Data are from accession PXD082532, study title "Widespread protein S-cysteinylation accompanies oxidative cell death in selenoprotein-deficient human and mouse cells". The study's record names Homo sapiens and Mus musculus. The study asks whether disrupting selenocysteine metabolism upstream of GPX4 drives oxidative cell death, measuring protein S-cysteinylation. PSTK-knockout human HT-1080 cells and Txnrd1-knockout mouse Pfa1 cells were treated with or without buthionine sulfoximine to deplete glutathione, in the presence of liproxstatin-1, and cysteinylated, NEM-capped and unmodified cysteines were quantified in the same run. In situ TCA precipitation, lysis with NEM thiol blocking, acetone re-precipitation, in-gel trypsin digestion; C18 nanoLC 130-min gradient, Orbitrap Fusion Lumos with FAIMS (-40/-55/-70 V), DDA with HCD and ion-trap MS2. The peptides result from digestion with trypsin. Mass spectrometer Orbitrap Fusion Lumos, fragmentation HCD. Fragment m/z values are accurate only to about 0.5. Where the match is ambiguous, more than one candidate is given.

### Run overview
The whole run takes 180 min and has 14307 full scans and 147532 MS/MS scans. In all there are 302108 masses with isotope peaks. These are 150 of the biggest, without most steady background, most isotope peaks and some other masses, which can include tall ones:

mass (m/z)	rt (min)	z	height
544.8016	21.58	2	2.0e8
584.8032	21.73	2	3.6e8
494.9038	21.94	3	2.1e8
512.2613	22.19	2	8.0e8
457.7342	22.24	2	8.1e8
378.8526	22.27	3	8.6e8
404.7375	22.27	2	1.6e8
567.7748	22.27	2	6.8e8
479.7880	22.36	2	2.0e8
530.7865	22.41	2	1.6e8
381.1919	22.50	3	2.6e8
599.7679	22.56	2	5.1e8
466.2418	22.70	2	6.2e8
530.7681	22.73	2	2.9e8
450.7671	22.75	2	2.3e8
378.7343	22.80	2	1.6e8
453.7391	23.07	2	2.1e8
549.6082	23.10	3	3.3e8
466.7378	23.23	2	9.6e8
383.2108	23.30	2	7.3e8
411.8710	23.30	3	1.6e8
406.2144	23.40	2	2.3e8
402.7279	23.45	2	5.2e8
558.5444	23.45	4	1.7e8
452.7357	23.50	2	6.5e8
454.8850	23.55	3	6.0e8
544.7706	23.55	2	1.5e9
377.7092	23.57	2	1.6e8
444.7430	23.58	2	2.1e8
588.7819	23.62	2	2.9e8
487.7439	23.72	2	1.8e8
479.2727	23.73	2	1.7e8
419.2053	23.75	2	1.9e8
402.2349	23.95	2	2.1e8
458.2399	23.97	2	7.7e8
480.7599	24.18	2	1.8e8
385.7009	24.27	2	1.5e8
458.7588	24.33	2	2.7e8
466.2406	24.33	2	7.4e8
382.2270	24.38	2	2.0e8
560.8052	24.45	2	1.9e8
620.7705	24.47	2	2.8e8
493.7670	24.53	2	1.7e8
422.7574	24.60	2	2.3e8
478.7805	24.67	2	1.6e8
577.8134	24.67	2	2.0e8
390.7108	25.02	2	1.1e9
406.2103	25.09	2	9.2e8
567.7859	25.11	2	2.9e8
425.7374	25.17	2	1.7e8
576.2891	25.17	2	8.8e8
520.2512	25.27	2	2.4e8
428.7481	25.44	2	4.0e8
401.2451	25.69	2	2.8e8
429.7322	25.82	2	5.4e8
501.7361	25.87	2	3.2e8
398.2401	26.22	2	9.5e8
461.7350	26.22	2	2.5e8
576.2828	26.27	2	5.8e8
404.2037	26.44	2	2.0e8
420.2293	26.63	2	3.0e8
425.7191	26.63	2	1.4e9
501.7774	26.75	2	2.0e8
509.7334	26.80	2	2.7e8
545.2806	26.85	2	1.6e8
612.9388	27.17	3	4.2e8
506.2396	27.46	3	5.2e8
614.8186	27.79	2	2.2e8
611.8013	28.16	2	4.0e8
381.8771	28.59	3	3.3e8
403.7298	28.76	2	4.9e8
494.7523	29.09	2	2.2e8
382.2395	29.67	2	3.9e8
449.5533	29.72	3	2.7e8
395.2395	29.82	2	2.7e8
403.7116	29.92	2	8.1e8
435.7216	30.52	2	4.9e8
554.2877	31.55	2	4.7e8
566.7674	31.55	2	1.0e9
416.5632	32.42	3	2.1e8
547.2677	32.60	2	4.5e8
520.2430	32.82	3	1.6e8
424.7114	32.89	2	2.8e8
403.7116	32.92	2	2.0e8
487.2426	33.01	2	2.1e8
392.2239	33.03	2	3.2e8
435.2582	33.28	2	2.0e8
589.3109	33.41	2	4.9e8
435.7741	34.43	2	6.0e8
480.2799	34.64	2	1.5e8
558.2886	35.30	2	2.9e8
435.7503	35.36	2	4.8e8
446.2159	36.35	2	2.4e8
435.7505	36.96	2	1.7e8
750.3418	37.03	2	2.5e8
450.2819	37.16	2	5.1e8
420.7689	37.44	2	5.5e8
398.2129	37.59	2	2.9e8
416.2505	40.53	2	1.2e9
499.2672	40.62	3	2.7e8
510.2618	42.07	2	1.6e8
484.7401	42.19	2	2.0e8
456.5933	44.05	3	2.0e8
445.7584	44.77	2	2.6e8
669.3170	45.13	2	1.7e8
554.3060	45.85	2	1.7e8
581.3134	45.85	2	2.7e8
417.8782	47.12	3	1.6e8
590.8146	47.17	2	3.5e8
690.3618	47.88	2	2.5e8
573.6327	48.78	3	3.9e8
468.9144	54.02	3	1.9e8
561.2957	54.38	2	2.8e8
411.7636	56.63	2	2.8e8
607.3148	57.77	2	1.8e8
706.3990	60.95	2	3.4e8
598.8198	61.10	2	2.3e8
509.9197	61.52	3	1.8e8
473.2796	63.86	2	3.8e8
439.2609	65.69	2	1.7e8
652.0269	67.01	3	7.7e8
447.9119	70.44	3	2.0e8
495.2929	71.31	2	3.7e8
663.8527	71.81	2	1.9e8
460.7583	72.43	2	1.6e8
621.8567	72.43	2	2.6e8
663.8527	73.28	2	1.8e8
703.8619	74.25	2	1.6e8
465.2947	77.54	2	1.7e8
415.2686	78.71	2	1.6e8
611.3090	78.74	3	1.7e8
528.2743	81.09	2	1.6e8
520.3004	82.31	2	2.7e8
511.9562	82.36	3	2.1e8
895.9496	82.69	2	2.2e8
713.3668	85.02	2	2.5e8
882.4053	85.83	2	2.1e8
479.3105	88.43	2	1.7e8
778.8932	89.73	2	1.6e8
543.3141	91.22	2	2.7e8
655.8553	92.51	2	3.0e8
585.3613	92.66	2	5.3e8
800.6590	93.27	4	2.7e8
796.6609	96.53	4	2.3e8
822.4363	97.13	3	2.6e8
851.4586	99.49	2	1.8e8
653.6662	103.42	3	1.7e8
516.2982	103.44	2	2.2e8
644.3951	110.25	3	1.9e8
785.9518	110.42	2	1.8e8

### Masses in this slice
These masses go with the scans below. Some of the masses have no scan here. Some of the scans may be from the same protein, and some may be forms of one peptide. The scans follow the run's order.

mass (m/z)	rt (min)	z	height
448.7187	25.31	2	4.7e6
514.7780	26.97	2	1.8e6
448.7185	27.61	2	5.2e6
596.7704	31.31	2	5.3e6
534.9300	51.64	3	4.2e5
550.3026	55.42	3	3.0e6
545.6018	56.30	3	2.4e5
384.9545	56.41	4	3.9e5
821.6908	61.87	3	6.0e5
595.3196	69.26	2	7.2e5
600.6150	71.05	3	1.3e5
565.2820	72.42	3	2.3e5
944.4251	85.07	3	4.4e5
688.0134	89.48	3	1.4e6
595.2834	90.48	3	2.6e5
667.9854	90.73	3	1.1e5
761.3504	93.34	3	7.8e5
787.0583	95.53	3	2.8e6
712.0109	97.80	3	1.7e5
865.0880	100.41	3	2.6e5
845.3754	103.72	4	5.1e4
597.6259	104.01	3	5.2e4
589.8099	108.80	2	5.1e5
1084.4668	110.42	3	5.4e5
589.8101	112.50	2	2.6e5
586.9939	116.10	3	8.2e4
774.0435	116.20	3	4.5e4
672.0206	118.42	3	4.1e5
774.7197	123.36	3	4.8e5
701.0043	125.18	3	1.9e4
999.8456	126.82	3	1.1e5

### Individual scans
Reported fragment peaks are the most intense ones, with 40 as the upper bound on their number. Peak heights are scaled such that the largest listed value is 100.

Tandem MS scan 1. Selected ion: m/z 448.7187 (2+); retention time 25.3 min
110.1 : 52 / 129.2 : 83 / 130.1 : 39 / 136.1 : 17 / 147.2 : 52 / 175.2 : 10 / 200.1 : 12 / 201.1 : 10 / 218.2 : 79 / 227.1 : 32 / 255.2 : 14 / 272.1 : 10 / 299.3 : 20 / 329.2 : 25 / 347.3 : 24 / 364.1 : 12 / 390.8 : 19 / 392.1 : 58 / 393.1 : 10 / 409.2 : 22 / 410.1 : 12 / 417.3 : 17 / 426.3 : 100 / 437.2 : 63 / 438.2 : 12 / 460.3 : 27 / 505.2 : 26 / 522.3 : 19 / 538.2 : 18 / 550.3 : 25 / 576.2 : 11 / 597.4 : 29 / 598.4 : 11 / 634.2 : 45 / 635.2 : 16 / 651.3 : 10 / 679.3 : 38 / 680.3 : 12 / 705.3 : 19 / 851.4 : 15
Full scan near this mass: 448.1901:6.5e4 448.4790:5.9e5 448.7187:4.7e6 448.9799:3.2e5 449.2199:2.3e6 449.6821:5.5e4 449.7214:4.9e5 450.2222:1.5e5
First choice: C(+125.05)AHIEAK, near certain
Source protein: Nucleosome assembly protein 1-like 4 (NAP1L4, Q99733, Homo sapiens)
Fragment assignments:
110.1 immonium H
129.2 y1-H2O
147.2 y1
200.1 y2-H2O
218.2 y2
272.1 a2
299.3 y5++
329.2 y3-H2O
347.3 y3
409.2 a3
437.2 b3
438.2 b3 13C
460.3 y4
522.3 a4
550.3 b4
597.4 y5
598.4 y5 13C
679.3 b5
680.3 b5 13C

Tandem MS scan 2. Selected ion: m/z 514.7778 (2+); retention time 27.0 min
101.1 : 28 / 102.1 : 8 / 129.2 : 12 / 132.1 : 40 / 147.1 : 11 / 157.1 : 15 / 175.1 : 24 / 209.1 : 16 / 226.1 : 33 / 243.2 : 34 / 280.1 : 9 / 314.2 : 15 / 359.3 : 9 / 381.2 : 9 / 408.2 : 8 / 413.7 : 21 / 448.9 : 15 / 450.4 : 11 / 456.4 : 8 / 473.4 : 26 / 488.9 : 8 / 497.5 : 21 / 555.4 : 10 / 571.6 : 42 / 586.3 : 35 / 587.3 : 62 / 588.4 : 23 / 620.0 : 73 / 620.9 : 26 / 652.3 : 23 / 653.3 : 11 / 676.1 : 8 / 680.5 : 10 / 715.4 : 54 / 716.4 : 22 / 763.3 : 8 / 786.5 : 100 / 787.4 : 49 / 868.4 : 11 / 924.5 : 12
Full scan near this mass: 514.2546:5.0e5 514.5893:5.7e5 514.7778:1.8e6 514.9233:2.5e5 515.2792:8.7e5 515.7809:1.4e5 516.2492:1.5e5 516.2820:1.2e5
First choice: NQAEINAIR, near certain
Source protein: Putative uncharacterized protein MYH16 (MYH16, Q9H6N6, Homo sapiens)
Fragment assignments:
157.1 y1-H2O
175.1 y1
226.1 b2-NH3
243.2 b2
314.2 b3
359.3 y3
448.9 y8-H2O++
456.4 y4-NH3
473.4 y4
586.3 y5
652.3 b6-H2O
715.4 y6
716.4 y6 13C
786.5 y7
787.4 y7 13C

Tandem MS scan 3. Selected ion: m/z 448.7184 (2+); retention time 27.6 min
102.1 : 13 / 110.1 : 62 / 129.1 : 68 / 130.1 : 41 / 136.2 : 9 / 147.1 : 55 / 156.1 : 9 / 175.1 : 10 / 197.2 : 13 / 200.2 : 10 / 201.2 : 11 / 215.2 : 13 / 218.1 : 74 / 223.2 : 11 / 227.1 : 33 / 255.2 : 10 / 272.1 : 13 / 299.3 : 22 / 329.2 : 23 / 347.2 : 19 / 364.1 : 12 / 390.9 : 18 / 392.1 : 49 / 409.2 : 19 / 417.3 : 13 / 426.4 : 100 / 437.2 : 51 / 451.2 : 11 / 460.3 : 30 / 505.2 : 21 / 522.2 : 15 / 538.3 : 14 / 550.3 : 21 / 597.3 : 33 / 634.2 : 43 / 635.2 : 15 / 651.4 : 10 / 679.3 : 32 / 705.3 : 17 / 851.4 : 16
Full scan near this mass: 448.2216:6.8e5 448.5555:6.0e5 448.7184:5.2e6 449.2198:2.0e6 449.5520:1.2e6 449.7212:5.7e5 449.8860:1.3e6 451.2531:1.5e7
Same precursor as scan 1, but 2 min later. Shared peaks include that scan's b4, b5, y1, y2, y3, y4, y5 and y5++.
First choice: C(+125.05)AHIEAK, near certain
Source protein: Nucleosome assembly protein 1-like 4 (NAP1L4, Q99733, Homo sapiens)
Fragment assignments:
110.1 immonium H
129.1 y1-H2O
147.1 y1
200.2 y2-H2O
201.2 a1 or y2-NH3
218.1 y2
272.1 a2
299.3 y5++
329.2 y3-H2O
347.2 y3
409.2 a3
437.2 b3
460.3 y4
550.3 b4
597.3 y5
651.4 y6-NH3 or a5
679.3 b5

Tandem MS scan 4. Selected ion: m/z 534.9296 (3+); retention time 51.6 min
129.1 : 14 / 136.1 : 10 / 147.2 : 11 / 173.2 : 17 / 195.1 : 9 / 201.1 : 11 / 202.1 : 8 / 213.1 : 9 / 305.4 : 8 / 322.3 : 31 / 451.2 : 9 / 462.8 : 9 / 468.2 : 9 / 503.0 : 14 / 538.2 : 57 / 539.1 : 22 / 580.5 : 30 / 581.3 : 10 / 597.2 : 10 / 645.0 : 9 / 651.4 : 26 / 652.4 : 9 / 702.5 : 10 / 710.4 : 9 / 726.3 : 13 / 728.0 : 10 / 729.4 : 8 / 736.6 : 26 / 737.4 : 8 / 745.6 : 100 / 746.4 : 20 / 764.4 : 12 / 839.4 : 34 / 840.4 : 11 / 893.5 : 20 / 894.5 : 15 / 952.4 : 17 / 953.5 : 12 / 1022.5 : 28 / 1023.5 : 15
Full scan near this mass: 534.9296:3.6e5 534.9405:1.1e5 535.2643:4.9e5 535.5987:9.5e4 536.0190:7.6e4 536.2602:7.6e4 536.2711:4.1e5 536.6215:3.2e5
First choice: ISNEHEELISEFR, near certain
Source protein: Putative uncharacterized protein MYH16 (MYH16, Q9H6N6, Homo sapiens)
Fragment assignments:
173.2 a2
201.1 b2
305.4 y2-NH3
322.3 y2
451.2 y3
538.2 y4
539.1 y4 13C
580.5 y9++
645.0 y10++
651.4 y5
652.4 y5 13C
710.4 b6
745.6 y12++
764.4 y6
839.4 b7
840.4 b7 13C
893.5 y7
894.5 y7 13C
952.4 b8
953.5 b8 13C
1022.5 y8
1023.5 y8 13C

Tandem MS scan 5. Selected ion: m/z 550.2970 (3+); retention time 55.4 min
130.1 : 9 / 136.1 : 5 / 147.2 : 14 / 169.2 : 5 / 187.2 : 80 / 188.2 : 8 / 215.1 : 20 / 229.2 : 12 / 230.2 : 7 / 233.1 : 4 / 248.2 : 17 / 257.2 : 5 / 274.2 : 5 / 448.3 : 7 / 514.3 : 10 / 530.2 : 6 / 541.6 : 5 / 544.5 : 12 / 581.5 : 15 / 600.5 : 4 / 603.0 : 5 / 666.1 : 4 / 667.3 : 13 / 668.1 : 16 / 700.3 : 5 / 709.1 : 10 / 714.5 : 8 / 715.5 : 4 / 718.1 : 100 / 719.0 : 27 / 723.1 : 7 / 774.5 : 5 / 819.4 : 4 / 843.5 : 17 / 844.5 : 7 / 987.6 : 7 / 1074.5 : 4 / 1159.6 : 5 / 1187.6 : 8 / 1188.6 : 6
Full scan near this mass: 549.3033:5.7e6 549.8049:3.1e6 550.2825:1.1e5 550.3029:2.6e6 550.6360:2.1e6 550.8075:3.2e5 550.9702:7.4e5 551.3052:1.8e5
First choice: TLTGDLSLREDSITK, near certain
Source protein: Putative uncharacterized protein MYH16 (MYH16, Q9H6N6, Homo sapiens)
Fragment assignments:
130.1 y1-NH3
147.2 y1
187.2 a2
215.1 b2
248.2 y2
448.3 y4
581.5 y10++
667.3 y12++
709.1 y13-H2O++
718.1 y13++
774.5 y14++

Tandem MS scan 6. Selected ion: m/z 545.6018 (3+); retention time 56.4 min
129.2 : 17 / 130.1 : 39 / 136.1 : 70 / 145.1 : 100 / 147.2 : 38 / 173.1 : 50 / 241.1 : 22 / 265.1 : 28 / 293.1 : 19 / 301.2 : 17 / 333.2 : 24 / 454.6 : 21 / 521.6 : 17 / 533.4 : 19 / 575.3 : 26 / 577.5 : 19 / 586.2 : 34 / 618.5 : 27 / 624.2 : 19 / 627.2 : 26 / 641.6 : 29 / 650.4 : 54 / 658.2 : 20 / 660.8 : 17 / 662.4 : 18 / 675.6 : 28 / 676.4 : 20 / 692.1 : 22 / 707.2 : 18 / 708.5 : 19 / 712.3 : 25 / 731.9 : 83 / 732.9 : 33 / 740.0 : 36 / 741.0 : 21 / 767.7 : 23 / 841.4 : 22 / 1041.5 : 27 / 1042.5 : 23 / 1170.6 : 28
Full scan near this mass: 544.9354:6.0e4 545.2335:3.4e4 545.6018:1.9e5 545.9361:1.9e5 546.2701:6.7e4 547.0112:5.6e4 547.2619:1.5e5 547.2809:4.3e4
First choice: TAYEESLEHLESVK, near certain
Source protein: Putative uncharacterized protein MYH16 (MYH16, Q9H6N6, Homo sapiens)
Fragment assignments:
129.2 y1-H2O
130.1 y1-NH3
136.1 immonium Y
145.1 a2
147.2 y1
173.1 b2
333.2 y3
521.6 y9++
575.3 y5
586.2 y10++
650.4 y11++
712.3 y6
731.9 y12++
767.7 y13++
841.4 y7
1041.5 y9
1170.6 y10

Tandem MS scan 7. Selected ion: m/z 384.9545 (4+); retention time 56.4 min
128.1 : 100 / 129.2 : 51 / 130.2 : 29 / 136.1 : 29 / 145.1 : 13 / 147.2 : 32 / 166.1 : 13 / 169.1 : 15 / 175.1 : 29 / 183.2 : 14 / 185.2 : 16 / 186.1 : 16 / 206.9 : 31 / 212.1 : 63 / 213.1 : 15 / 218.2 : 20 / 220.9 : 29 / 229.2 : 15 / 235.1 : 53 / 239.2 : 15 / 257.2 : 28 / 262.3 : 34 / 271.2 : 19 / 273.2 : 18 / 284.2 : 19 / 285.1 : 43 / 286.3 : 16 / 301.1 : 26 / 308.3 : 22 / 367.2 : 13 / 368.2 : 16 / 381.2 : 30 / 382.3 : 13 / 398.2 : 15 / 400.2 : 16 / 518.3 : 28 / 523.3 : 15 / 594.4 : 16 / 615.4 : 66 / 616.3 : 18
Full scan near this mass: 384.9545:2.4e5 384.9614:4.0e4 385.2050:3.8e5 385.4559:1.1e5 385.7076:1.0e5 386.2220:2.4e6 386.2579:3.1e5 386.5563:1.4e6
First choice: (+42.01)-LFHTAPNVPHYAK, likely
Source protein: Methionine aminopeptidase 1 (METAP1, P53582, Homo sapiens), if the peptide is right
Fragment assignments:
128.1 a1
136.1 immonium Y
147.2 y1
218.2 y2
220.9 b3++
271.2 b4++
308.3 y5++
381.2 y3
518.3 y4
523.3 b4-H2O
594.4 b5-H2O
615.4 y5
616.3 y5 13C

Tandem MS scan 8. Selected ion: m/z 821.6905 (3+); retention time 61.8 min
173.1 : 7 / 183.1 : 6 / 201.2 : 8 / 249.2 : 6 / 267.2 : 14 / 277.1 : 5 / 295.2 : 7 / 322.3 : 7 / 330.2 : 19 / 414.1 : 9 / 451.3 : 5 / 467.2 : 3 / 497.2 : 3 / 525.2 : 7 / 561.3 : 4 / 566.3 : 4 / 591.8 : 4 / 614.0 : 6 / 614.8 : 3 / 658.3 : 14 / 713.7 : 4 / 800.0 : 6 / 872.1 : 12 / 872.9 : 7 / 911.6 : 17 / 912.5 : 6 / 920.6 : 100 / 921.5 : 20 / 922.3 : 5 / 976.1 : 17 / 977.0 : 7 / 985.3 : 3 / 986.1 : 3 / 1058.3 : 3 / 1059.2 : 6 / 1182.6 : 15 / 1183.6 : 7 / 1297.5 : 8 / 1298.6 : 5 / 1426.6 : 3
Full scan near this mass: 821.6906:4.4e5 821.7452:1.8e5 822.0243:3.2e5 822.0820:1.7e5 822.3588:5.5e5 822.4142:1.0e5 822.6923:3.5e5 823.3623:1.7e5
First choice: VTFFEPGSGDEN(+0.98)GTSNKEDEFR, very likely / VTFFEPGSGDENGTSN(+0.98)KEDEFR, long shot
These differ only in where the modification sits.
Source protein: Double-stranded RNA-binding protein Staufen homolog 1 (STAU1, O95793, Homo sapiens)
Fragment assignments for the leading candidate:
173.1 a2
183.1 b2-H2O
201.2 b2
322.3 y2
330.2 b3-H2O
451.3 y3
467.2 a4
566.3 y4
591.8 y10++
713.7 y12++
800.0 y14++
872.1 y16++
911.6 y17-H2O++
920.6 y17++
976.1 y18-H2O++
985.3 y18++
1058.3 y19++
1182.6 y10
1183.6 y10 13C
1297.5 y11
1298.6 y11 13C
1426.6 y12

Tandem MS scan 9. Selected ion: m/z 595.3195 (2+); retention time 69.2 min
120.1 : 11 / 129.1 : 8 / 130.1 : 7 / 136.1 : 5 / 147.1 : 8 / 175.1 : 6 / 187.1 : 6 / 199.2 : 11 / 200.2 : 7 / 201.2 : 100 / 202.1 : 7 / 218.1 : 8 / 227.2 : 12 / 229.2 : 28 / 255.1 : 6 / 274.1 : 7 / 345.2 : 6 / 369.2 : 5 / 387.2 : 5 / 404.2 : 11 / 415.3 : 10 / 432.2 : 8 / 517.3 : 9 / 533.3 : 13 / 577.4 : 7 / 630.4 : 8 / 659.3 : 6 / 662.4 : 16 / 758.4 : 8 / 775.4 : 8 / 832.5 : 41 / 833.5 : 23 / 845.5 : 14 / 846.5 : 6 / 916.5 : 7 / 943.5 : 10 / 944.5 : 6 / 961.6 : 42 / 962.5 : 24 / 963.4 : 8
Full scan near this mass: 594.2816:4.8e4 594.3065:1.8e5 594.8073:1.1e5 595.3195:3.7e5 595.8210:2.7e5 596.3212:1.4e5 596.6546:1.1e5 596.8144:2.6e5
First choice: DLEGLETTLAK, near certain
Source protein: Putative uncharacterized protein MYH16 (MYH16, Q9H6N6, Homo sapiens)
Fragment assignments:
129.1 y1-H2O
147.1 y1
201.2 a2
218.1 y2
229.2 b2
387.2 a4
415.3 b4 or y4-NH3
432.2 y4
533.3 y5
662.4 y6
775.4 y7
832.5 y8
833.5 y8 13C
943.5 y9-H2O
961.6 y9
962.5 y9 13C

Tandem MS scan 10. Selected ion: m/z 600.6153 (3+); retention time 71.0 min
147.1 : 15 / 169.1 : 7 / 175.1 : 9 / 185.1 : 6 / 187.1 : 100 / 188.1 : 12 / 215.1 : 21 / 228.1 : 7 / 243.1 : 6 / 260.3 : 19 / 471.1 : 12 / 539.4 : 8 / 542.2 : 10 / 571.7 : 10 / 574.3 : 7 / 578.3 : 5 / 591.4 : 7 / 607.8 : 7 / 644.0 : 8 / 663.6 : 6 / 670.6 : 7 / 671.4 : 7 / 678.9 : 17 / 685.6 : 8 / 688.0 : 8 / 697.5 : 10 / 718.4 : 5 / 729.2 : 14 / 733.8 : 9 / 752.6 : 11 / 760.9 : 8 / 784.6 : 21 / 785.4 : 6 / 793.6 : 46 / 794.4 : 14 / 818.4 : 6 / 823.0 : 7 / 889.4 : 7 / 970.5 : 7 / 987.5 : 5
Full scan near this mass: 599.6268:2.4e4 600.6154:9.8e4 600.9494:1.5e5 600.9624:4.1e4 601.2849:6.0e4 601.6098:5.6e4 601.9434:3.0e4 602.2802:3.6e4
First choice: DVESC(+125.05)HDM(+15.99)AALNILK, near certain
Source protein: Double-stranded RNA-binding protein Staufen homolog 1 (STAU1, O95793, Homo sapiens)
Fragment assignments:
147.1 y1
187.1 a2
215.1 b2
243.1 y2-NH3
260.3 y2
571.7 y10++
671.4 y6
685.6 y11++
729.2 y12++
784.6 y13-H2O++
793.6 y13++
818.4 b14-H2O++
889.4 y8
987.5 y9-NH3

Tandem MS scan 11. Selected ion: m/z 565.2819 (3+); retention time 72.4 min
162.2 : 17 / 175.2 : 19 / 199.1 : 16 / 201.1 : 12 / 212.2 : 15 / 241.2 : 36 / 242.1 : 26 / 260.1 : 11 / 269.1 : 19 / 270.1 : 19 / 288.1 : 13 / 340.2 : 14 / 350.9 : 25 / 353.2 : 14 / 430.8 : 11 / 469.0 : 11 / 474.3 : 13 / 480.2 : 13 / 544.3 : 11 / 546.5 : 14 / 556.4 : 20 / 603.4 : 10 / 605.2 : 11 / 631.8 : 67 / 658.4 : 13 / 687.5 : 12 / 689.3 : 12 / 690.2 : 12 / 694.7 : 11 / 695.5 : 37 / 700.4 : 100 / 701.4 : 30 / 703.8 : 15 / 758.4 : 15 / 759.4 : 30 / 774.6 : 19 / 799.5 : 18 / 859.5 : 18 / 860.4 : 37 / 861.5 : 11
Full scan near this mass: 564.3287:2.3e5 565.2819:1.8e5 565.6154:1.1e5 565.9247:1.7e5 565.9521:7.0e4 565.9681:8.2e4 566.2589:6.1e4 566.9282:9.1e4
First choice: (+42.01)-NMQNVEHVPLSLDR, long shot
Source protein: Proteasome subunit beta type-1 (PSMB1, P20618, Homo sapiens), if the peptide is right
Fragment assignments:
175.2 y1
260.1 a2
288.1 b2
350.9 y6++
469.0 y8++
546.5 b9++
603.4 y5
700.4 y6
701.4 y6 13C
703.8 y12++
758.4 b6
799.5 y7

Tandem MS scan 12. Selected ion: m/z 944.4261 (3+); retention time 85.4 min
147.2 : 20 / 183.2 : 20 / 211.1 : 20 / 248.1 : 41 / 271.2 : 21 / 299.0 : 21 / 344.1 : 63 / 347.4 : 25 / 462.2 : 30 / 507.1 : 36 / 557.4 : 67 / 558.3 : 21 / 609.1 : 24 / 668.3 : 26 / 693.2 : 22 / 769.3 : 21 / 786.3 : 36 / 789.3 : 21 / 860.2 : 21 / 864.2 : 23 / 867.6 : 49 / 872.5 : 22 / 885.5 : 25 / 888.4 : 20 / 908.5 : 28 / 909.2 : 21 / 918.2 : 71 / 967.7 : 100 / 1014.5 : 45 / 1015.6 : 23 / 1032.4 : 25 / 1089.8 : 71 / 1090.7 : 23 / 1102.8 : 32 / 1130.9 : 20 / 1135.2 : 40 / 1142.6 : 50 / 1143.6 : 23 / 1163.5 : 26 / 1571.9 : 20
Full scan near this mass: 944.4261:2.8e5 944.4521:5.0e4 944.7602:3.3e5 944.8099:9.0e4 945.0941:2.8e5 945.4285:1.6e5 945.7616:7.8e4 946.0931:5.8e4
First choice: C(+125.05)DYM(+15.99)DEVTYGELEKEEAQPIVTK, near certain
Source protein: Heterogeneous nuclear ribonucleoprotein U-like protein 2 (HNRNPUL2, Q1KMD3, Homo sapiens)
Fragment assignments:
147.2 y1
248.1 y2
344.1 b2
347.4 y3
462.2 y12+++
507.1 b3
557.4 y5
558.3 y5 13C
693.2 y12++
769.3 b5
786.3 y14++
867.6 y15++
885.5 y8
909.2 y16-H2O++ or b14++
918.2 y16++
967.7 y17++
1014.5 y9
1015.6 y9 13C
1032.4 y18++
1089.8 y19++
1142.6 y10
1143.6 y10 13C
1163.5 y20++

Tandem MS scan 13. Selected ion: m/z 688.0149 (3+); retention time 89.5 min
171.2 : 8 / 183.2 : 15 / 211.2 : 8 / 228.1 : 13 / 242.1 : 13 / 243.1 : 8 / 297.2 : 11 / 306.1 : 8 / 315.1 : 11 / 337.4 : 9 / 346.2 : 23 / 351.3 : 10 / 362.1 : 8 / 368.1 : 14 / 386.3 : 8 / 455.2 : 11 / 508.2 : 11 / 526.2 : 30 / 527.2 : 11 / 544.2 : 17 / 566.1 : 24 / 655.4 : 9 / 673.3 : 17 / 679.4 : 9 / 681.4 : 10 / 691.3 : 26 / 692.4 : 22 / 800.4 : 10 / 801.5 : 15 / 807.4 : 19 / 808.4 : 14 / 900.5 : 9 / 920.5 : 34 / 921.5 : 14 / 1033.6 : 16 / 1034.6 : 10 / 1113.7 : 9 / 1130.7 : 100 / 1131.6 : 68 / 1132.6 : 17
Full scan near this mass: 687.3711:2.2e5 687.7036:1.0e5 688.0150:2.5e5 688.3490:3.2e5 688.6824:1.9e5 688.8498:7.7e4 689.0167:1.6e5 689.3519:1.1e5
First choice: (+42.01)-AGGSASAM(+15.99)LQPLLDNQVGFK, very likely
Source protein: Proteasome subunit beta type-1 (PSMB1, P20618, Homo sapiens)
Fragment assignments:
171.2 b2
228.1 b3
297.2 b4-H2O
315.1 b4
351.3 y3
368.1 b5-H2O
386.3 b5
455.2 b6-H2O
526.2 b7-H2O
527.2 b7-H2O 13C
544.2 b7
566.1 y10++
673.3 b8-H2O
691.3 b8
692.4 y6
807.4 y7
920.5 y8
921.5 y8 13C
1033.6 y9
1034.6 y9 13C
1130.7 y10
1131.6 y10 13C

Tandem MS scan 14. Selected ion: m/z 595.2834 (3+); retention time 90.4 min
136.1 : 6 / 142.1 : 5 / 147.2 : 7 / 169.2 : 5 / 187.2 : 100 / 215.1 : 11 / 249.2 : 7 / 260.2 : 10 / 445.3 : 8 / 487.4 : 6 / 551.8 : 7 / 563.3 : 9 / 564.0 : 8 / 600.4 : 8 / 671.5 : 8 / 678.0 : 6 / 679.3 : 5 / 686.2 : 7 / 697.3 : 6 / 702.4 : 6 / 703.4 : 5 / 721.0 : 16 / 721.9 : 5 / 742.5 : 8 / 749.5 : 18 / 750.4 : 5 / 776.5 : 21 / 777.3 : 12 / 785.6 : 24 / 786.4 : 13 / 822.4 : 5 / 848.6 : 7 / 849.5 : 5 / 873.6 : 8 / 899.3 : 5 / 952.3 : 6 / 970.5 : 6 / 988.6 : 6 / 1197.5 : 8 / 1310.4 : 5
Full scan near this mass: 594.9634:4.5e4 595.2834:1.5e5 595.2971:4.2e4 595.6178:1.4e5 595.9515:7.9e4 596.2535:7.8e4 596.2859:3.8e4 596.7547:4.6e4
Compared with scan 10, this peptide measures about 16.00 Da lighter. Recurring here: that scan's b2, y1, y2 and y6. Moved by the same mass, divided by the ion's charge: scan 10's y8 to 873.6, y10++ to 563.3, y12++ to 721.0, y13++ to 785.6.
First choice: DVESC(+125.05)HDMAALNILK, near certain
Source protein: Double-stranded RNA-binding protein Staufen homolog 1 (STAU1, O95793, Homo sapiens)
Fragment assignments:
147.2 y1
187.2 a2
215.1 b2
260.2 y2
487.4 y4
563.3 y10++
600.4 y5
671.5 y6
697.3 b12-H2O++
721.0 y12++
742.5 y7
776.5 y13-H2O++
785.6 y13++
873.6 y8
970.5 y9-H2O
988.6 y9

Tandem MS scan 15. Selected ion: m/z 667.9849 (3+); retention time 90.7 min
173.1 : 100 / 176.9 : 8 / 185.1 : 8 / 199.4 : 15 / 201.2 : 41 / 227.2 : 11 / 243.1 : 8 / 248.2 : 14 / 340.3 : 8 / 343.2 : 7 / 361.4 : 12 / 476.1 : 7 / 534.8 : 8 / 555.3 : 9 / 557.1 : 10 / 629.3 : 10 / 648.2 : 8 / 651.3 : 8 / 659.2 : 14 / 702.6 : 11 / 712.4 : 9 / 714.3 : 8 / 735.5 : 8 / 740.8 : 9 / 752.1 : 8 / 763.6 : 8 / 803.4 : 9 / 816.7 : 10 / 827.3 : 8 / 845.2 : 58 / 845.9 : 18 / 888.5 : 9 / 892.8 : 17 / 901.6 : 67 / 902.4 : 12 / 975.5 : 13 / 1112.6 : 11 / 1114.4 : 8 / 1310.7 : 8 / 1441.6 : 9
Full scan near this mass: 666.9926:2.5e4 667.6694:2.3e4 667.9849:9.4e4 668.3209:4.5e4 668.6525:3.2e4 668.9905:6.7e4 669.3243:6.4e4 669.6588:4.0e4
First choice: TVIGC(+125.05)SGFHGDC(+125.05)LTLTK, near certain
Source protein: Proteasome subunit beta type-1 (PSMB1, P20618, Homo sapiens)
Fragment assignments:
173.1 a2
201.2 b2
248.2 y2
361.4 y3
557.1 y9++
659.2 y11++
702.6 y12++
714.3 b12++
803.4 y6
816.7 y13++
845.2 y14++
901.6 y15++
975.5 y8
1112.6 y9

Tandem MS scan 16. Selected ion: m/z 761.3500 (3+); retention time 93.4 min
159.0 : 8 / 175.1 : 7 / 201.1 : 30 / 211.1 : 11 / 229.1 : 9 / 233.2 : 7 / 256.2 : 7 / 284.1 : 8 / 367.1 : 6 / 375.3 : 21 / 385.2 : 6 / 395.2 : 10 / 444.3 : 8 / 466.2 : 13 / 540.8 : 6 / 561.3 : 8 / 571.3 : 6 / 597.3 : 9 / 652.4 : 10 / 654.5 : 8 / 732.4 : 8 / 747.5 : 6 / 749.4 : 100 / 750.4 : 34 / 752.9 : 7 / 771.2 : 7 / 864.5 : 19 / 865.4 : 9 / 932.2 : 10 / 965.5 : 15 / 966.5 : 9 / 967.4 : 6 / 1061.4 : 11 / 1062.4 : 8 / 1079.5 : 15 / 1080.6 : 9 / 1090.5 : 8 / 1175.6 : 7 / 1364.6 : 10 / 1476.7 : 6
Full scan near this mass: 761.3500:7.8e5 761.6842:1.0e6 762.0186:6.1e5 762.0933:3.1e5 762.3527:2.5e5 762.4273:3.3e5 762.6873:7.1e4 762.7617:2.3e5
First choice: EVSSWTVEGDINTDPWAGYR, near certain
Source protein: Methionine aminopeptidase 1 (METAP1, P53582, Homo sapiens)
Fragment assignments:
159.0 immonium W
175.1 y1
201.1 a2
211.1 b2-H2O
229.1 b2
375.3 y6++
385.2 b4-H2O
395.2 y3
466.2 y4
561.3 a5
571.3 b5-H2O
652.4 y5
654.5 y11++
732.4 y6-NH3
747.5 y13++
749.4 y6
750.4 y6 13C
864.5 y7
865.4 y7 13C
965.5 y8
966.5 y8 13C
1079.5 y9
1080.6 y9 13C
1090.5 b10
1364.6 y12
1476.7 y13-NH3

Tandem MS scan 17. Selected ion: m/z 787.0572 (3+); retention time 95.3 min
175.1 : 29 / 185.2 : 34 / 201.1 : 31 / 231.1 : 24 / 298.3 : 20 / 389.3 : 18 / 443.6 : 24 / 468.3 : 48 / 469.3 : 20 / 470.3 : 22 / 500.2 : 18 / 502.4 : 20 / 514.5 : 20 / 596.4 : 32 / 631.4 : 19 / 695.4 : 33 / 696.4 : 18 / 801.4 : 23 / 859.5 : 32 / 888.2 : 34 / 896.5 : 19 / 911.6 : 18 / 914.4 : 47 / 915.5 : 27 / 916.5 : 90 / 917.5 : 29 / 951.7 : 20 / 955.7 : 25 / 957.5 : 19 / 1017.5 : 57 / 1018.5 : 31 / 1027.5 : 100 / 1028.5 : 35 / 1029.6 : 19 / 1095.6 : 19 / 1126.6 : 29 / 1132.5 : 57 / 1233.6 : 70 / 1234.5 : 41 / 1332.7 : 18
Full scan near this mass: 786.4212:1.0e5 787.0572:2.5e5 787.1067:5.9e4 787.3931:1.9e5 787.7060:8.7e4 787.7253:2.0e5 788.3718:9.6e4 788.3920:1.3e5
First choice: SAQFEHTLLVTDTGC(+125.05)EILTR, near certain
Source protein: Methionine aminopeptidase 1 (METAP1, P53582, Homo sapiens)
Fragment assignments:
175.1 y1
389.3 y3
502.4 y4
514.5 b9++
631.4 y5
801.4 b7
859.5 y6
896.5 b8-H2O
914.4 b8
915.5 b8 13C
916.5 y7
917.5 y7 13C
1017.5 y8
1018.5 y8 13C
1027.5 b9
1028.5 b9 13C
1126.6 b10
1132.5 y9
1233.6 y10
1234.5 y10 13C
1332.7 y11

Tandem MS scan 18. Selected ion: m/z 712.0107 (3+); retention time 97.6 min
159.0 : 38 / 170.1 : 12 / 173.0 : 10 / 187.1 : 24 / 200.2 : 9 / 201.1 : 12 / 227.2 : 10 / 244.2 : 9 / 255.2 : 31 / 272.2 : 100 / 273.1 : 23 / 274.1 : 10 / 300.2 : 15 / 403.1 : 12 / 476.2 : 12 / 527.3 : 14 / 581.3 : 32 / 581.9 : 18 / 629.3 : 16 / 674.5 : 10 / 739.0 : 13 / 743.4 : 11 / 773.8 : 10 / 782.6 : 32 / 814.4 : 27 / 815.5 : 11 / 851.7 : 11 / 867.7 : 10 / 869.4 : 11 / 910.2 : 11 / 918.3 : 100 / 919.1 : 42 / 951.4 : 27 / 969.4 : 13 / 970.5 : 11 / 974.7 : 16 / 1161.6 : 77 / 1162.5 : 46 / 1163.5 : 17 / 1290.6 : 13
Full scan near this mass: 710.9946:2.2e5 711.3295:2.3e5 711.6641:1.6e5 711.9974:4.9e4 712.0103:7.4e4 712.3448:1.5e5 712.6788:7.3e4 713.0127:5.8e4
First choice: WITGLSWEPLHANPEC(+125.05)R, near certain
Source protein: Notchless protein homolog 1 (NLE1, Q9NVX2, Homo sapiens)
Fragment assignments:
159.0 immonium W
201.1 b3++
272.2 a2
300.2 b2
403.1 y2
476.2 y7++
527.3 b9-H2O++ or b9-NH3++
581.3 y9++
629.3 y4
739.0 y11++
743.4 y5
782.6 y12++
814.4 y6
815.5 y6 13C
867.7 y14++
918.3 y15++
951.4 y7
974.7 y16++
1161.6 y9
1162.5 y9 13C
1290.6 y10

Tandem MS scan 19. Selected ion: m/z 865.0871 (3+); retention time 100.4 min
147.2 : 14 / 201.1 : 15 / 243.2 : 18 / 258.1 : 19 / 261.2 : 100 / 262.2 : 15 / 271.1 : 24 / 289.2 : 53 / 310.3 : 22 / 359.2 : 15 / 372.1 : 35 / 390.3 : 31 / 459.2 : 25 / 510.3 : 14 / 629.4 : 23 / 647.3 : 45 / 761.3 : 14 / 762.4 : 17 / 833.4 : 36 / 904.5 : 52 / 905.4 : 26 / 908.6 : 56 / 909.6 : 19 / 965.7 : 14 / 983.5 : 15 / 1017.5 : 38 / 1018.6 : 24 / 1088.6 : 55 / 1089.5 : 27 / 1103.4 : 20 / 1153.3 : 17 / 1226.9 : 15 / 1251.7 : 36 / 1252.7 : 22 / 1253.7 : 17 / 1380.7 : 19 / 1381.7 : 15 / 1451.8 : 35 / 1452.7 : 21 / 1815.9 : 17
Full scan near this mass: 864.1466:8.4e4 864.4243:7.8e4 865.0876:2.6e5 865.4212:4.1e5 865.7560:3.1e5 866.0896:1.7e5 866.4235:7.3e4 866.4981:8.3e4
First choice: (+42.01)-VFTSSTISGGYAEYALAADHTVYK, very likely
Source protein: Quinone oxidoreductase (CRYZ, Q08257, Homo sapiens)
Fragment assignments:
147.2 y1
261.2 a2
271.1 b2-H2O
289.2 b2
310.3 y2
372.1 b3-H2O
390.3 b3
459.2 b4-H2O
510.3 y4
629.4 y5-H2O
647.3 y5
762.4 y6
833.4 y7
904.5 y8
905.4 y8 13C
908.6 y17++
1017.5 y9
1018.6 y9 13C
1088.6 y10
1089.5 y10 13C
1153.3 y22++
1226.9 y23++
1251.7 y11
1252.7 y11 13C
1380.7 y12
1381.7 y12 13C
1451.8 y13
1452.7 y13 13C
1815.9 y17

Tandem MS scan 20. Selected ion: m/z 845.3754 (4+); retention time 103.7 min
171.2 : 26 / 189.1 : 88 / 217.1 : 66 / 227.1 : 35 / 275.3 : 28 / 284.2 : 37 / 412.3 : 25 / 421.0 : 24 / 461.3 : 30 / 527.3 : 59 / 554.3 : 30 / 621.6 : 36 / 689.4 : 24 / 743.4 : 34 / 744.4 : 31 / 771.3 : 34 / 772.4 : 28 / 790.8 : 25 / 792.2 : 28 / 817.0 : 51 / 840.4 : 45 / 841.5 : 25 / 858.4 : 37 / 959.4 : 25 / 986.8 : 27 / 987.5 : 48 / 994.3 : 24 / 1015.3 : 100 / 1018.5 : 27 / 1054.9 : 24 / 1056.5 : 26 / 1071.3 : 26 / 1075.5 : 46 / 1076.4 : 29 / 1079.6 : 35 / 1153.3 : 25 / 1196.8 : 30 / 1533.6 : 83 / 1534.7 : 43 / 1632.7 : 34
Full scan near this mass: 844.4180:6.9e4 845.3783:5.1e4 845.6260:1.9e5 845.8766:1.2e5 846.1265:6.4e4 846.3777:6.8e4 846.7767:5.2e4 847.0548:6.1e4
First choice: SEPDKADPFSFEGPEIVDC(+125.05)DGC(+125.05)TIDWKK, near certain
Source protein: Nucleosome assembly protein 1-like 4 (NAP1L4, Q99733, Homo sapiens)
Fragment assignments:
189.1 a2
217.1 b2
275.3 y2
421.0 b8++
461.3 y3
689.4 y5
743.4 b7
792.2 y19-H2O+++
817.0 y12++
840.4 b8
841.5 b8 13C
959.4 a9
986.8 y15++
987.5 b9
1015.3 y16++
1018.5 y7
1054.9 y26+++
1056.5 b10-H2O
1075.5 y8
1076.4 y8 13C
1079.6 y17++
1153.3 y18++
1196.8 y19++
1533.6 y11
1534.7 y11 13C
1632.7 y12

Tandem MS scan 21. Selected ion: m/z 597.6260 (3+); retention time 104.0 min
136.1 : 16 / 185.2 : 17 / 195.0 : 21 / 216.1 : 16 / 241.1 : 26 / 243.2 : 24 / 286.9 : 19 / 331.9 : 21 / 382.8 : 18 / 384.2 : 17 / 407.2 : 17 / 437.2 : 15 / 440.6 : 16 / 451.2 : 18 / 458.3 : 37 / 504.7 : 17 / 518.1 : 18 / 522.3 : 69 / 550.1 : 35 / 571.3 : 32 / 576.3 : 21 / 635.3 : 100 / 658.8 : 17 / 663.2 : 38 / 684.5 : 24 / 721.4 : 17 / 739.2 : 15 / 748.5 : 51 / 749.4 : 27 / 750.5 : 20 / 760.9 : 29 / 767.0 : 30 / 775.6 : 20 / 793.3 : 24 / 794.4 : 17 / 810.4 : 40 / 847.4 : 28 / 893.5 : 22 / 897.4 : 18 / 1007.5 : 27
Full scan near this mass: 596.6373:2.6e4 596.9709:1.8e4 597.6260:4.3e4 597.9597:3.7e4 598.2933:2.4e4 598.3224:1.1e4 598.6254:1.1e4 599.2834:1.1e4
First choice: EEDGHLFSQLLDM(+15.99)LK, very likely
Source protein: RNA helicase aquarius (AQR, O60306, Homo sapiens)
Fragment assignments:
241.1 b2-H2O
243.2 y2-NH3
407.2 y3
458.3 b8++
522.3 y4
550.1 b5-H2O
635.3 y5
663.2 b6-H2O
748.5 y6
749.4 y6 13C
767.0 y13++
897.4 b8-H2O

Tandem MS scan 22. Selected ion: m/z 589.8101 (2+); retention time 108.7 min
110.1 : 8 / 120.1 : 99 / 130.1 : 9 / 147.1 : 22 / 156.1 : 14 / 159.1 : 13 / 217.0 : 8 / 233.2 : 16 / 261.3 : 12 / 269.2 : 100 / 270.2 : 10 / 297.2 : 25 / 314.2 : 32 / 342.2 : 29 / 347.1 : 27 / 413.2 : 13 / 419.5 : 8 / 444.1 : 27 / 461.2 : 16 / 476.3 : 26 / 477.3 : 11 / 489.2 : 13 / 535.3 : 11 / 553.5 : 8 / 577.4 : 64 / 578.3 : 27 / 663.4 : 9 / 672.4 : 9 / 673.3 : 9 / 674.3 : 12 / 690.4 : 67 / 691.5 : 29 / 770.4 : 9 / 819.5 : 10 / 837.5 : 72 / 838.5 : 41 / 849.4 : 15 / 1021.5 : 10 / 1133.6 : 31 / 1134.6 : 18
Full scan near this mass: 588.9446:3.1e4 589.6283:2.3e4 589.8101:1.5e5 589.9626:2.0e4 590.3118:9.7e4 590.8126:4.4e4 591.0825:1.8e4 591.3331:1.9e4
First choice: C(+125.05)LFLTESLK, near certain
Source protein: Zinc finger protein RFP (TRIM27, P14373, Homo sapiens)
Fragment assignments:
120.1 immonium F
130.1 y1-NH3
147.1 y1
314.2 a2
342.2 b2
347.1 y3
419.5 y7++
461.2 a3
476.3 y4
489.2 b3
577.4 y5
578.3 y5 13C
672.4 y6-H2O
690.4 y6
691.5 y6 13C
819.5 y7-H2O
837.5 y7
838.5 y7 13C

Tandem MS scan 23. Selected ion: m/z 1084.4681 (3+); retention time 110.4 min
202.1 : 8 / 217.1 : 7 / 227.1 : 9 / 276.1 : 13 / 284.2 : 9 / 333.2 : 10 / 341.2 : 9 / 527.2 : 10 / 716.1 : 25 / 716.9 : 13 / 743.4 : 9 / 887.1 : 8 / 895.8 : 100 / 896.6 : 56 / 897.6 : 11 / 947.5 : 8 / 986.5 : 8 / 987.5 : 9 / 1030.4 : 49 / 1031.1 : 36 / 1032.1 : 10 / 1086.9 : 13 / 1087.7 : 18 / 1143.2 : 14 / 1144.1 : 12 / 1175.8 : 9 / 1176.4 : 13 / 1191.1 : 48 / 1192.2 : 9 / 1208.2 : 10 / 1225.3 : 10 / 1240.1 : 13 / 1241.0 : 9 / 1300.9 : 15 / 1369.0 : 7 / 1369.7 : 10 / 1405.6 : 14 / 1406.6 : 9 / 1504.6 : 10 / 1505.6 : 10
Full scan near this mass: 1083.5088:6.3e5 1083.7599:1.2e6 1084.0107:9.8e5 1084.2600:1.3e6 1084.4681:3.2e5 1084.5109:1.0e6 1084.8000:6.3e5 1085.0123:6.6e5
First choice: SEPDKADPFSFEGPEIVDC(+125.05)DGC(+125.05)TIDWK with an M+1 precursor, very likely
Source protein: Nucleosome assembly protein 1-like 4 (NAP1L4, Q99733, Homo sapiens)
Fragment assignments:
217.1 b2
333.2 y2
743.4 b7
947.5 y7
987.5 b9
1405.6 y10
1406.6 y10 13C
1504.6 y11 or b14

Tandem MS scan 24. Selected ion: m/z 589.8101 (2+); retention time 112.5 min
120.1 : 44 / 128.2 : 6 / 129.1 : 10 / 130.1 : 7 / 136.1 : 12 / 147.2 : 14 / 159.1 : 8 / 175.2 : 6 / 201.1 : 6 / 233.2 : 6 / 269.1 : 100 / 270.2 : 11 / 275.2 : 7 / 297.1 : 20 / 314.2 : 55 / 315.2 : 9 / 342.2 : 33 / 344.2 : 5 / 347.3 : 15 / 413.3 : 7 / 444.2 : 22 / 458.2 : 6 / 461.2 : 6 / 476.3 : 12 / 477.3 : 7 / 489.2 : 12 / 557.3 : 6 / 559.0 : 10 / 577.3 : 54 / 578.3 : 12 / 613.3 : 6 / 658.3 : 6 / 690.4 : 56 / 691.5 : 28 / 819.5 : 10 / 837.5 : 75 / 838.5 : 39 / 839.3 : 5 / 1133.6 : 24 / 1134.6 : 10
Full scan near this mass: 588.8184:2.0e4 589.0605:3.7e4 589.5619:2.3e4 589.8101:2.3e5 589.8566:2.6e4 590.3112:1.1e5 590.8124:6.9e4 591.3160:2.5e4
The same precursor as scan 22, but 4 min later. Recurring here: that scan's b2, b3, y1, y3, y4, y5, y6 and y7.
First choice: C(+125.05)LFLTESLK, near certain
Source protein: Zinc finger protein RFP (TRIM27, P14373, Homo sapiens)
Fragment assignments:
120.1 immonium F
129.1 y1-H2O
147.2 y1
201.1 a1
314.2 a2
342.2 b2
347.3 y3
458.2 y4-H2O
461.2 a3
476.3 y4
489.2 b3
577.3 y5
578.3 y5 13C
690.4 y6
691.5 y6 13C
819.5 y7-H2O
837.5 y7
838.5 y7 13C

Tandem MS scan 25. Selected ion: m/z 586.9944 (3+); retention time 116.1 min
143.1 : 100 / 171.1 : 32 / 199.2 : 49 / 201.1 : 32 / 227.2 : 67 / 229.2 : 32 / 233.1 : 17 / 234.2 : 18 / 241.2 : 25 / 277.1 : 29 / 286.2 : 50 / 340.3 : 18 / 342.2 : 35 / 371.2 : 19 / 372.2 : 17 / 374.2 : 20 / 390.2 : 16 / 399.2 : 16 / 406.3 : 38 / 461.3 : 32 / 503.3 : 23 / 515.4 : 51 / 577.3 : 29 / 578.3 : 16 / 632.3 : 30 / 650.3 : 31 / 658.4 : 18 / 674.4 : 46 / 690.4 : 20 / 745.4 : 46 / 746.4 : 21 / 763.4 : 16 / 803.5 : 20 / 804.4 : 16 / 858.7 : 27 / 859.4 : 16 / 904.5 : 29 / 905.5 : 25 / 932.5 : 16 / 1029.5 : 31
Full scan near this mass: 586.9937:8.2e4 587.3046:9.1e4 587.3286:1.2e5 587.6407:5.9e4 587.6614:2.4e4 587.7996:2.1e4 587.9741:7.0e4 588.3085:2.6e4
First choice: GIDIIIEM(+15.99)LANVNLSK, near certain
Source protein: Quinone oxidoreductase (CRYZ, Q08257, Homo sapiens)
Fragment assignments:
143.1 a2
171.1 b2
234.2 y2
286.2 b3
371.2 a4
399.2 b4
461.3 y4
503.3 y9++
650.3 b12++
674.4 y6
745.4 y7
746.4 y7 13C
763.4 b14++
858.7 y8

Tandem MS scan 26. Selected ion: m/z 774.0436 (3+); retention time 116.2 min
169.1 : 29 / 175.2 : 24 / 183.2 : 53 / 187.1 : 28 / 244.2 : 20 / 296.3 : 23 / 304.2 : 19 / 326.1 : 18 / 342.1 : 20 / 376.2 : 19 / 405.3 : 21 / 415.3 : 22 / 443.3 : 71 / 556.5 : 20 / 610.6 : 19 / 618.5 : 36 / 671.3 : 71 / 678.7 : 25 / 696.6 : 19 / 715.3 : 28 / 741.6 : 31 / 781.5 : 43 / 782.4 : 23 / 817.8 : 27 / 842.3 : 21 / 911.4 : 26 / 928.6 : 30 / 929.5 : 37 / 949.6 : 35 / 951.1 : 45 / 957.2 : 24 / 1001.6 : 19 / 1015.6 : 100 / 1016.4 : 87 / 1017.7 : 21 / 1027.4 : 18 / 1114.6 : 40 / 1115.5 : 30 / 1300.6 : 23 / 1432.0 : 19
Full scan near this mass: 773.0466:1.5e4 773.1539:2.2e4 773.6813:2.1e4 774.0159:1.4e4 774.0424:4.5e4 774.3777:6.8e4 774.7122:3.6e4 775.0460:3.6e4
First choice: (+26.02)-VGIFLDYDAGEVSFYNVTER, very likely
Source protein: Zinc finger protein RFP (TRIM27, P14373, Homo sapiens)
Fragment assignments:
175.2 y1
183.2 b2
296.3 b3
304.2 y2
405.3 y3
415.3 a4
443.3 b4
556.5 b5
618.5 y5
781.5 y6
782.4 y6 13C
911.4 y7-NH3
928.6 y7
949.6 b8 or b17-H2O++
1015.6 y8
1114.6 y9
1115.5 y9 13C
1300.6 y11

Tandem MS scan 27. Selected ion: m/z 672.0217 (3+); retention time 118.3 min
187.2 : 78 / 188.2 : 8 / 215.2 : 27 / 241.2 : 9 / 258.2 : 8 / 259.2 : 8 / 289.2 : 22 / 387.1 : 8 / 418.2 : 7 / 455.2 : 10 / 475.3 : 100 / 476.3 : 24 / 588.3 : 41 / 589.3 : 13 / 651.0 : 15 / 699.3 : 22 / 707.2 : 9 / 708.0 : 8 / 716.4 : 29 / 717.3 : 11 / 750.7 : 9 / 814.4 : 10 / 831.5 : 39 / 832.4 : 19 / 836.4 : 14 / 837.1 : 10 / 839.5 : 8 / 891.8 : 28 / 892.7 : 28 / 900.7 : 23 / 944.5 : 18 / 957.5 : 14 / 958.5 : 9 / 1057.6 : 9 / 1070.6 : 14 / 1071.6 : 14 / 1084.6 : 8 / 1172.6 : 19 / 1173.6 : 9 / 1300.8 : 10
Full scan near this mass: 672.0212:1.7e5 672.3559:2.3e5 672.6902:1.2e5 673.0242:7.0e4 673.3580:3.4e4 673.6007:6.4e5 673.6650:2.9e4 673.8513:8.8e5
First choice: TLQEEIKDLIDQLGEGGR, near certain
Source protein: Putative uncharacterized protein MYH16 (MYH16, Q9H6N6, Homo sapiens)
Fragment assignments:
187.2 a2
215.2 b2
289.2 y3
418.2 y4
455.2 b4-NH3
475.3 y5
476.3 y5 13C
588.3 y6
589.3 y6 13C
651.0 y12++
699.3 y7-NH3
707.2 y13++
716.4 y7
717.3 y7 13C
814.4 y8-NH3
831.5 y8
832.4 y8 13C
836.4 y15++
900.7 y16++
944.5 y9
957.5 b8
958.5 b8 13C
1057.6 y10
1070.6 b9
1172.6 y11
1173.6 y11 13C
1300.8 y12

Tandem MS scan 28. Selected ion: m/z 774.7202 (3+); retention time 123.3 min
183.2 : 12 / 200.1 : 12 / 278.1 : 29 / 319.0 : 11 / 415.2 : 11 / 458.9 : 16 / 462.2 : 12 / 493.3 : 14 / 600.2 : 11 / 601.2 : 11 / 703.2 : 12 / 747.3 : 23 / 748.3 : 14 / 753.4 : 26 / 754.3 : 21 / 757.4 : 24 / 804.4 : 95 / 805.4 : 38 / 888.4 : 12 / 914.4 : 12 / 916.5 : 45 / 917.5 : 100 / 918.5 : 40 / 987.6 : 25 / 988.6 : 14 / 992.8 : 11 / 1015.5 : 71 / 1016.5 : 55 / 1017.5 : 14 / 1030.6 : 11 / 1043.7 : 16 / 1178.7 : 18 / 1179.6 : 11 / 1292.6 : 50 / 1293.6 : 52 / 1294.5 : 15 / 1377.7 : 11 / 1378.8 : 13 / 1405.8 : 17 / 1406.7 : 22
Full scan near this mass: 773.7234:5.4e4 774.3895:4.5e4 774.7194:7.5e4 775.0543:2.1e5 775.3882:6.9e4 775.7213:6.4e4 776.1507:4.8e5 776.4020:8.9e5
First choice: (+42.01)-RFFPYYVYNIIGGLDEEGK, likely
Source protein: Proteasome subunit beta type-1 (PSMB1, P20618, Homo sapiens), if the peptide is right
Fragment assignments:
458.9 b6++
462.2 y4
493.3 b3
747.3 y7
748.3 y7 13C
753.4 b5
804.4 y8
805.4 y8 13C
916.5 b6
917.5 y9
918.5 y9 13C
987.6 a7
1015.5 b7
1016.5 b7 13C
1030.6 y10
1178.7 b8
1179.6 b8 13C
1292.6 b9
1405.8 b10
1406.7 y13

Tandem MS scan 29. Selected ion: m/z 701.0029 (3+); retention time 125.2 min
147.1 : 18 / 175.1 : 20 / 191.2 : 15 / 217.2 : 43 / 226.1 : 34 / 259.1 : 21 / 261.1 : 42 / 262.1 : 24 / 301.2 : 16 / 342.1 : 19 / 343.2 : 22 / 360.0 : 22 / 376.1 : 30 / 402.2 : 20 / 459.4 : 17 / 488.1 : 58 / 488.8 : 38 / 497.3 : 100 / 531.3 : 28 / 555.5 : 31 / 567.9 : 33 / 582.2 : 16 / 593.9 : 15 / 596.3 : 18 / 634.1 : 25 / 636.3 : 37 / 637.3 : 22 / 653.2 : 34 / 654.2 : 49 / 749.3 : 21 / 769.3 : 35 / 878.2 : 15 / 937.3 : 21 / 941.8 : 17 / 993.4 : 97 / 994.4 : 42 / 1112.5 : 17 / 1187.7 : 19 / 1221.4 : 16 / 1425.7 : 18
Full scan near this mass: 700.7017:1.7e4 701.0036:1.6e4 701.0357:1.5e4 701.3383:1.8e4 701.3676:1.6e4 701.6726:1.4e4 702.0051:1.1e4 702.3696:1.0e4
First choice: FDLIFLMLDPQDEAYDR, near certain
Source protein: DNA replication licensing factor MCM4 (Mcm4, P49717, Mus musculus)
Fragment assignments:
175.1 y1
376.1 b3
488.1 b8-H2O++ or y8-H2O++
497.3 b8++ or y8++
636.3 b5
653.2 y5
749.3 b6
878.2 y7-H2O
993.4 b8 or y8
1221.4 y10

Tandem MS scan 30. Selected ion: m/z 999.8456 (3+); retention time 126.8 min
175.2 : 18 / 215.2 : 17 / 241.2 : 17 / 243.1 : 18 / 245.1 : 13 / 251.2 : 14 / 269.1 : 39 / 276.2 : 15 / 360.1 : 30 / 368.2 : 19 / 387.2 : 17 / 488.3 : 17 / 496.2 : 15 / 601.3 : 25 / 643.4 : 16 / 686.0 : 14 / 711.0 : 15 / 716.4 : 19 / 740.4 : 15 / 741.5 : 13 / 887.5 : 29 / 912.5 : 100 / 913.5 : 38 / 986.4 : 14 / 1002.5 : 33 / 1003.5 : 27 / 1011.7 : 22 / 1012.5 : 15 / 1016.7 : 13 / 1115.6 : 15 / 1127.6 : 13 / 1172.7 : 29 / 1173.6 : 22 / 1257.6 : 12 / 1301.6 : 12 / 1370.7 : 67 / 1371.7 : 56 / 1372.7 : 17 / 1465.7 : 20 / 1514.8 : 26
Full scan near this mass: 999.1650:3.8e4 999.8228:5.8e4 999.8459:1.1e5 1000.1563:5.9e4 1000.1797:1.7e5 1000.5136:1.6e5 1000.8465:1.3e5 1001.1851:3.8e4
First choice: (+42.01)-LLVQFQDEGGQLLGSPFDVPVDITPDR, likely
Source protein: Notchless protein homolog 1 (NLE1, Q9NVX2, Homo sapiens), if the peptide is right
Fragment assignments:
175.2 y1
241.2 a2
245.1 y4++
251.2 b2-H2O
269.1 b2
368.2 b3
387.2 y3
488.3 y4
496.2 b4
601.3 y5
643.4 b5
686.0 y12++ or b12++
716.4 y6
912.5 y8
913.5 y8 13C
1011.7 y9
1012.5 y9 13C
1257.6 b11
1370.7 y12 or b12
1465.7 b13-H2O
1514.8 y14

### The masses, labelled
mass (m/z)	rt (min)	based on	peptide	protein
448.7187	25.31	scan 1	C(+125.05)AHIEAK	NAP1L4
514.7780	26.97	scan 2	NQAEINAIR	MYH16
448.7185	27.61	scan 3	C(+125.05)AHIEAK	NAP1L4
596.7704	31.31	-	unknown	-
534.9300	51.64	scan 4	ISNEHEELISEFR	MYH16
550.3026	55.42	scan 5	TLTGDLSLREDSITK	MYH16
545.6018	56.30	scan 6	TAYEESLEHLESVK	MYH16
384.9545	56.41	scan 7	(+42.01)-LFHTAPNVPHYAK (uncertain)	METAP1, if the peptide is right
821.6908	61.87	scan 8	VTFFEPGSGDEN(+0.98)GTSNKEDEFR (site uncertain)	STAU1
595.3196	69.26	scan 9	DLEGLETTLAK	MYH16
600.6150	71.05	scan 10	DVESC(+125.05)HDM(+15.99)AALNILK	STAU1
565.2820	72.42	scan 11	(+42.01)-NMQNVEHVPLSLDR (only a guess)	PSMB1, if the peptide is right
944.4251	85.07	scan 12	C(+125.05)DYM(+15.99)DEVTYGELEKEEAQPIVTK	HNRNPUL2
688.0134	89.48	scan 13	(+42.01)-AGGSASAM(+15.99)LQPLLDNQVGFK	PSMB1
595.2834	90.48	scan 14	DVESC(+125.05)HDMAALNILK	STAU1
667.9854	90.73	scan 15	TVIGC(+125.05)SGFHGDC(+125.05)LTLTK	PSMB1
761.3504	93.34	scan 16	EVSSWTVEGDINTDPWAGYR	METAP1
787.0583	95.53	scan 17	SAQFEHTLLVTDTGC(+125.05)EILTR	METAP1
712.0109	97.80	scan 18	WITGLSWEPLHANPEC(+125.05)R	NLE1
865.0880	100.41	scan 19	(+42.01)-VFTSSTISGGYAEYALAADHTVYK	CRYZ
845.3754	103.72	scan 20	SEPDKADPFSFEGPEIVDC(+125.05)DGC(+125.05)TIDWKK	NAP1L4
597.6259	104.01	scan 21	EEDGHLFSQLLDM(+15.99)LK	AQR
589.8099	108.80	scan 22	C(+125.05)LFLTESLK	TRIM27
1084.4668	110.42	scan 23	SEPDKADPFSFEGPEIVDC(+125.05)DGC(+125.05)TIDWK with an M+1 precursor	NAP1L4
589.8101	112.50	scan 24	C(+125.05)LFLTESLK	TRIM27
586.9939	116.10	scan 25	GIDIIIEM(+15.99)LANVNLSK	CRYZ
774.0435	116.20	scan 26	(+26.02)-VGIFLDYDAGEVSFYNVTER	TRIM27
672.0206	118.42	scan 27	TLQEEIKDLIDQLGEGGR	MYH16
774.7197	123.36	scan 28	(+42.01)-RFFPYYVYNIIGGLDEEGK (uncertain)	PSMB1, if the peptide is right
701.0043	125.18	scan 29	FDLIFLMLDPQDEAYDR	Mcm4
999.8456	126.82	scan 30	(+42.01)-LLVQFQDEGGQLLGSPFDVPVDITPDR (uncertain)	NLE1, if the peptide is right

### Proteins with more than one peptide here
- Scans 1, 3, 20 and 23: 3 peptides of Nucleosome assembly protein 1-like 4 (NAP1L4, Q99733, Homo sapiens). These scans cover residues 77-83 and 229-256 of its 375 residues.
- Scans 2, 4, 5, 6, 9 and 27: 6 peptides of Putative uncharacterized protein MYH16 (MYH16, Q9H6N6, Homo sapiens). These scans cover residues 145-155, 169-183, 432-440, 649-662, 667-684 and 900-912 of its 1097 residues.
- Scans 8, 10 and 14: 2 peptides of Double-stranded RNA-binding protein Staufen homolog 1 (STAU1, O95793, Homo sapiens). These scans cover residues 383-404 and 537-551 of its 577 residues.
- Scans 13 and 15: 2 peptides of Proteasome subunit beta type-1 (PSMB1, P20618, Homo sapiens). These scans cover residues 78-94 and 165-184 of its 241 residues. Scans 11 and 28 may belong here too.
- Scans 16 and 17: 2 peptides of Methionine aminopeptidase 1 (METAP1, P53582, Homo sapiens). These scans cover residues 63-82 and 354-373 of its 386 residues. Scan 7 may belong here too.
- Scans 19 and 25: 2 peptides of Quinone oxidoreductase (CRYZ, Q08257, Homo sapiens). These scans cover residues 93-116 and 217-232 of its 329 residues.
- Scans 22, 24 and 26: 2 peptides of Zinc finger protein RFP (TRIM27, P14373, Homo sapiens). These scans cover residues 284-292 and 436-455 of its 513 residues.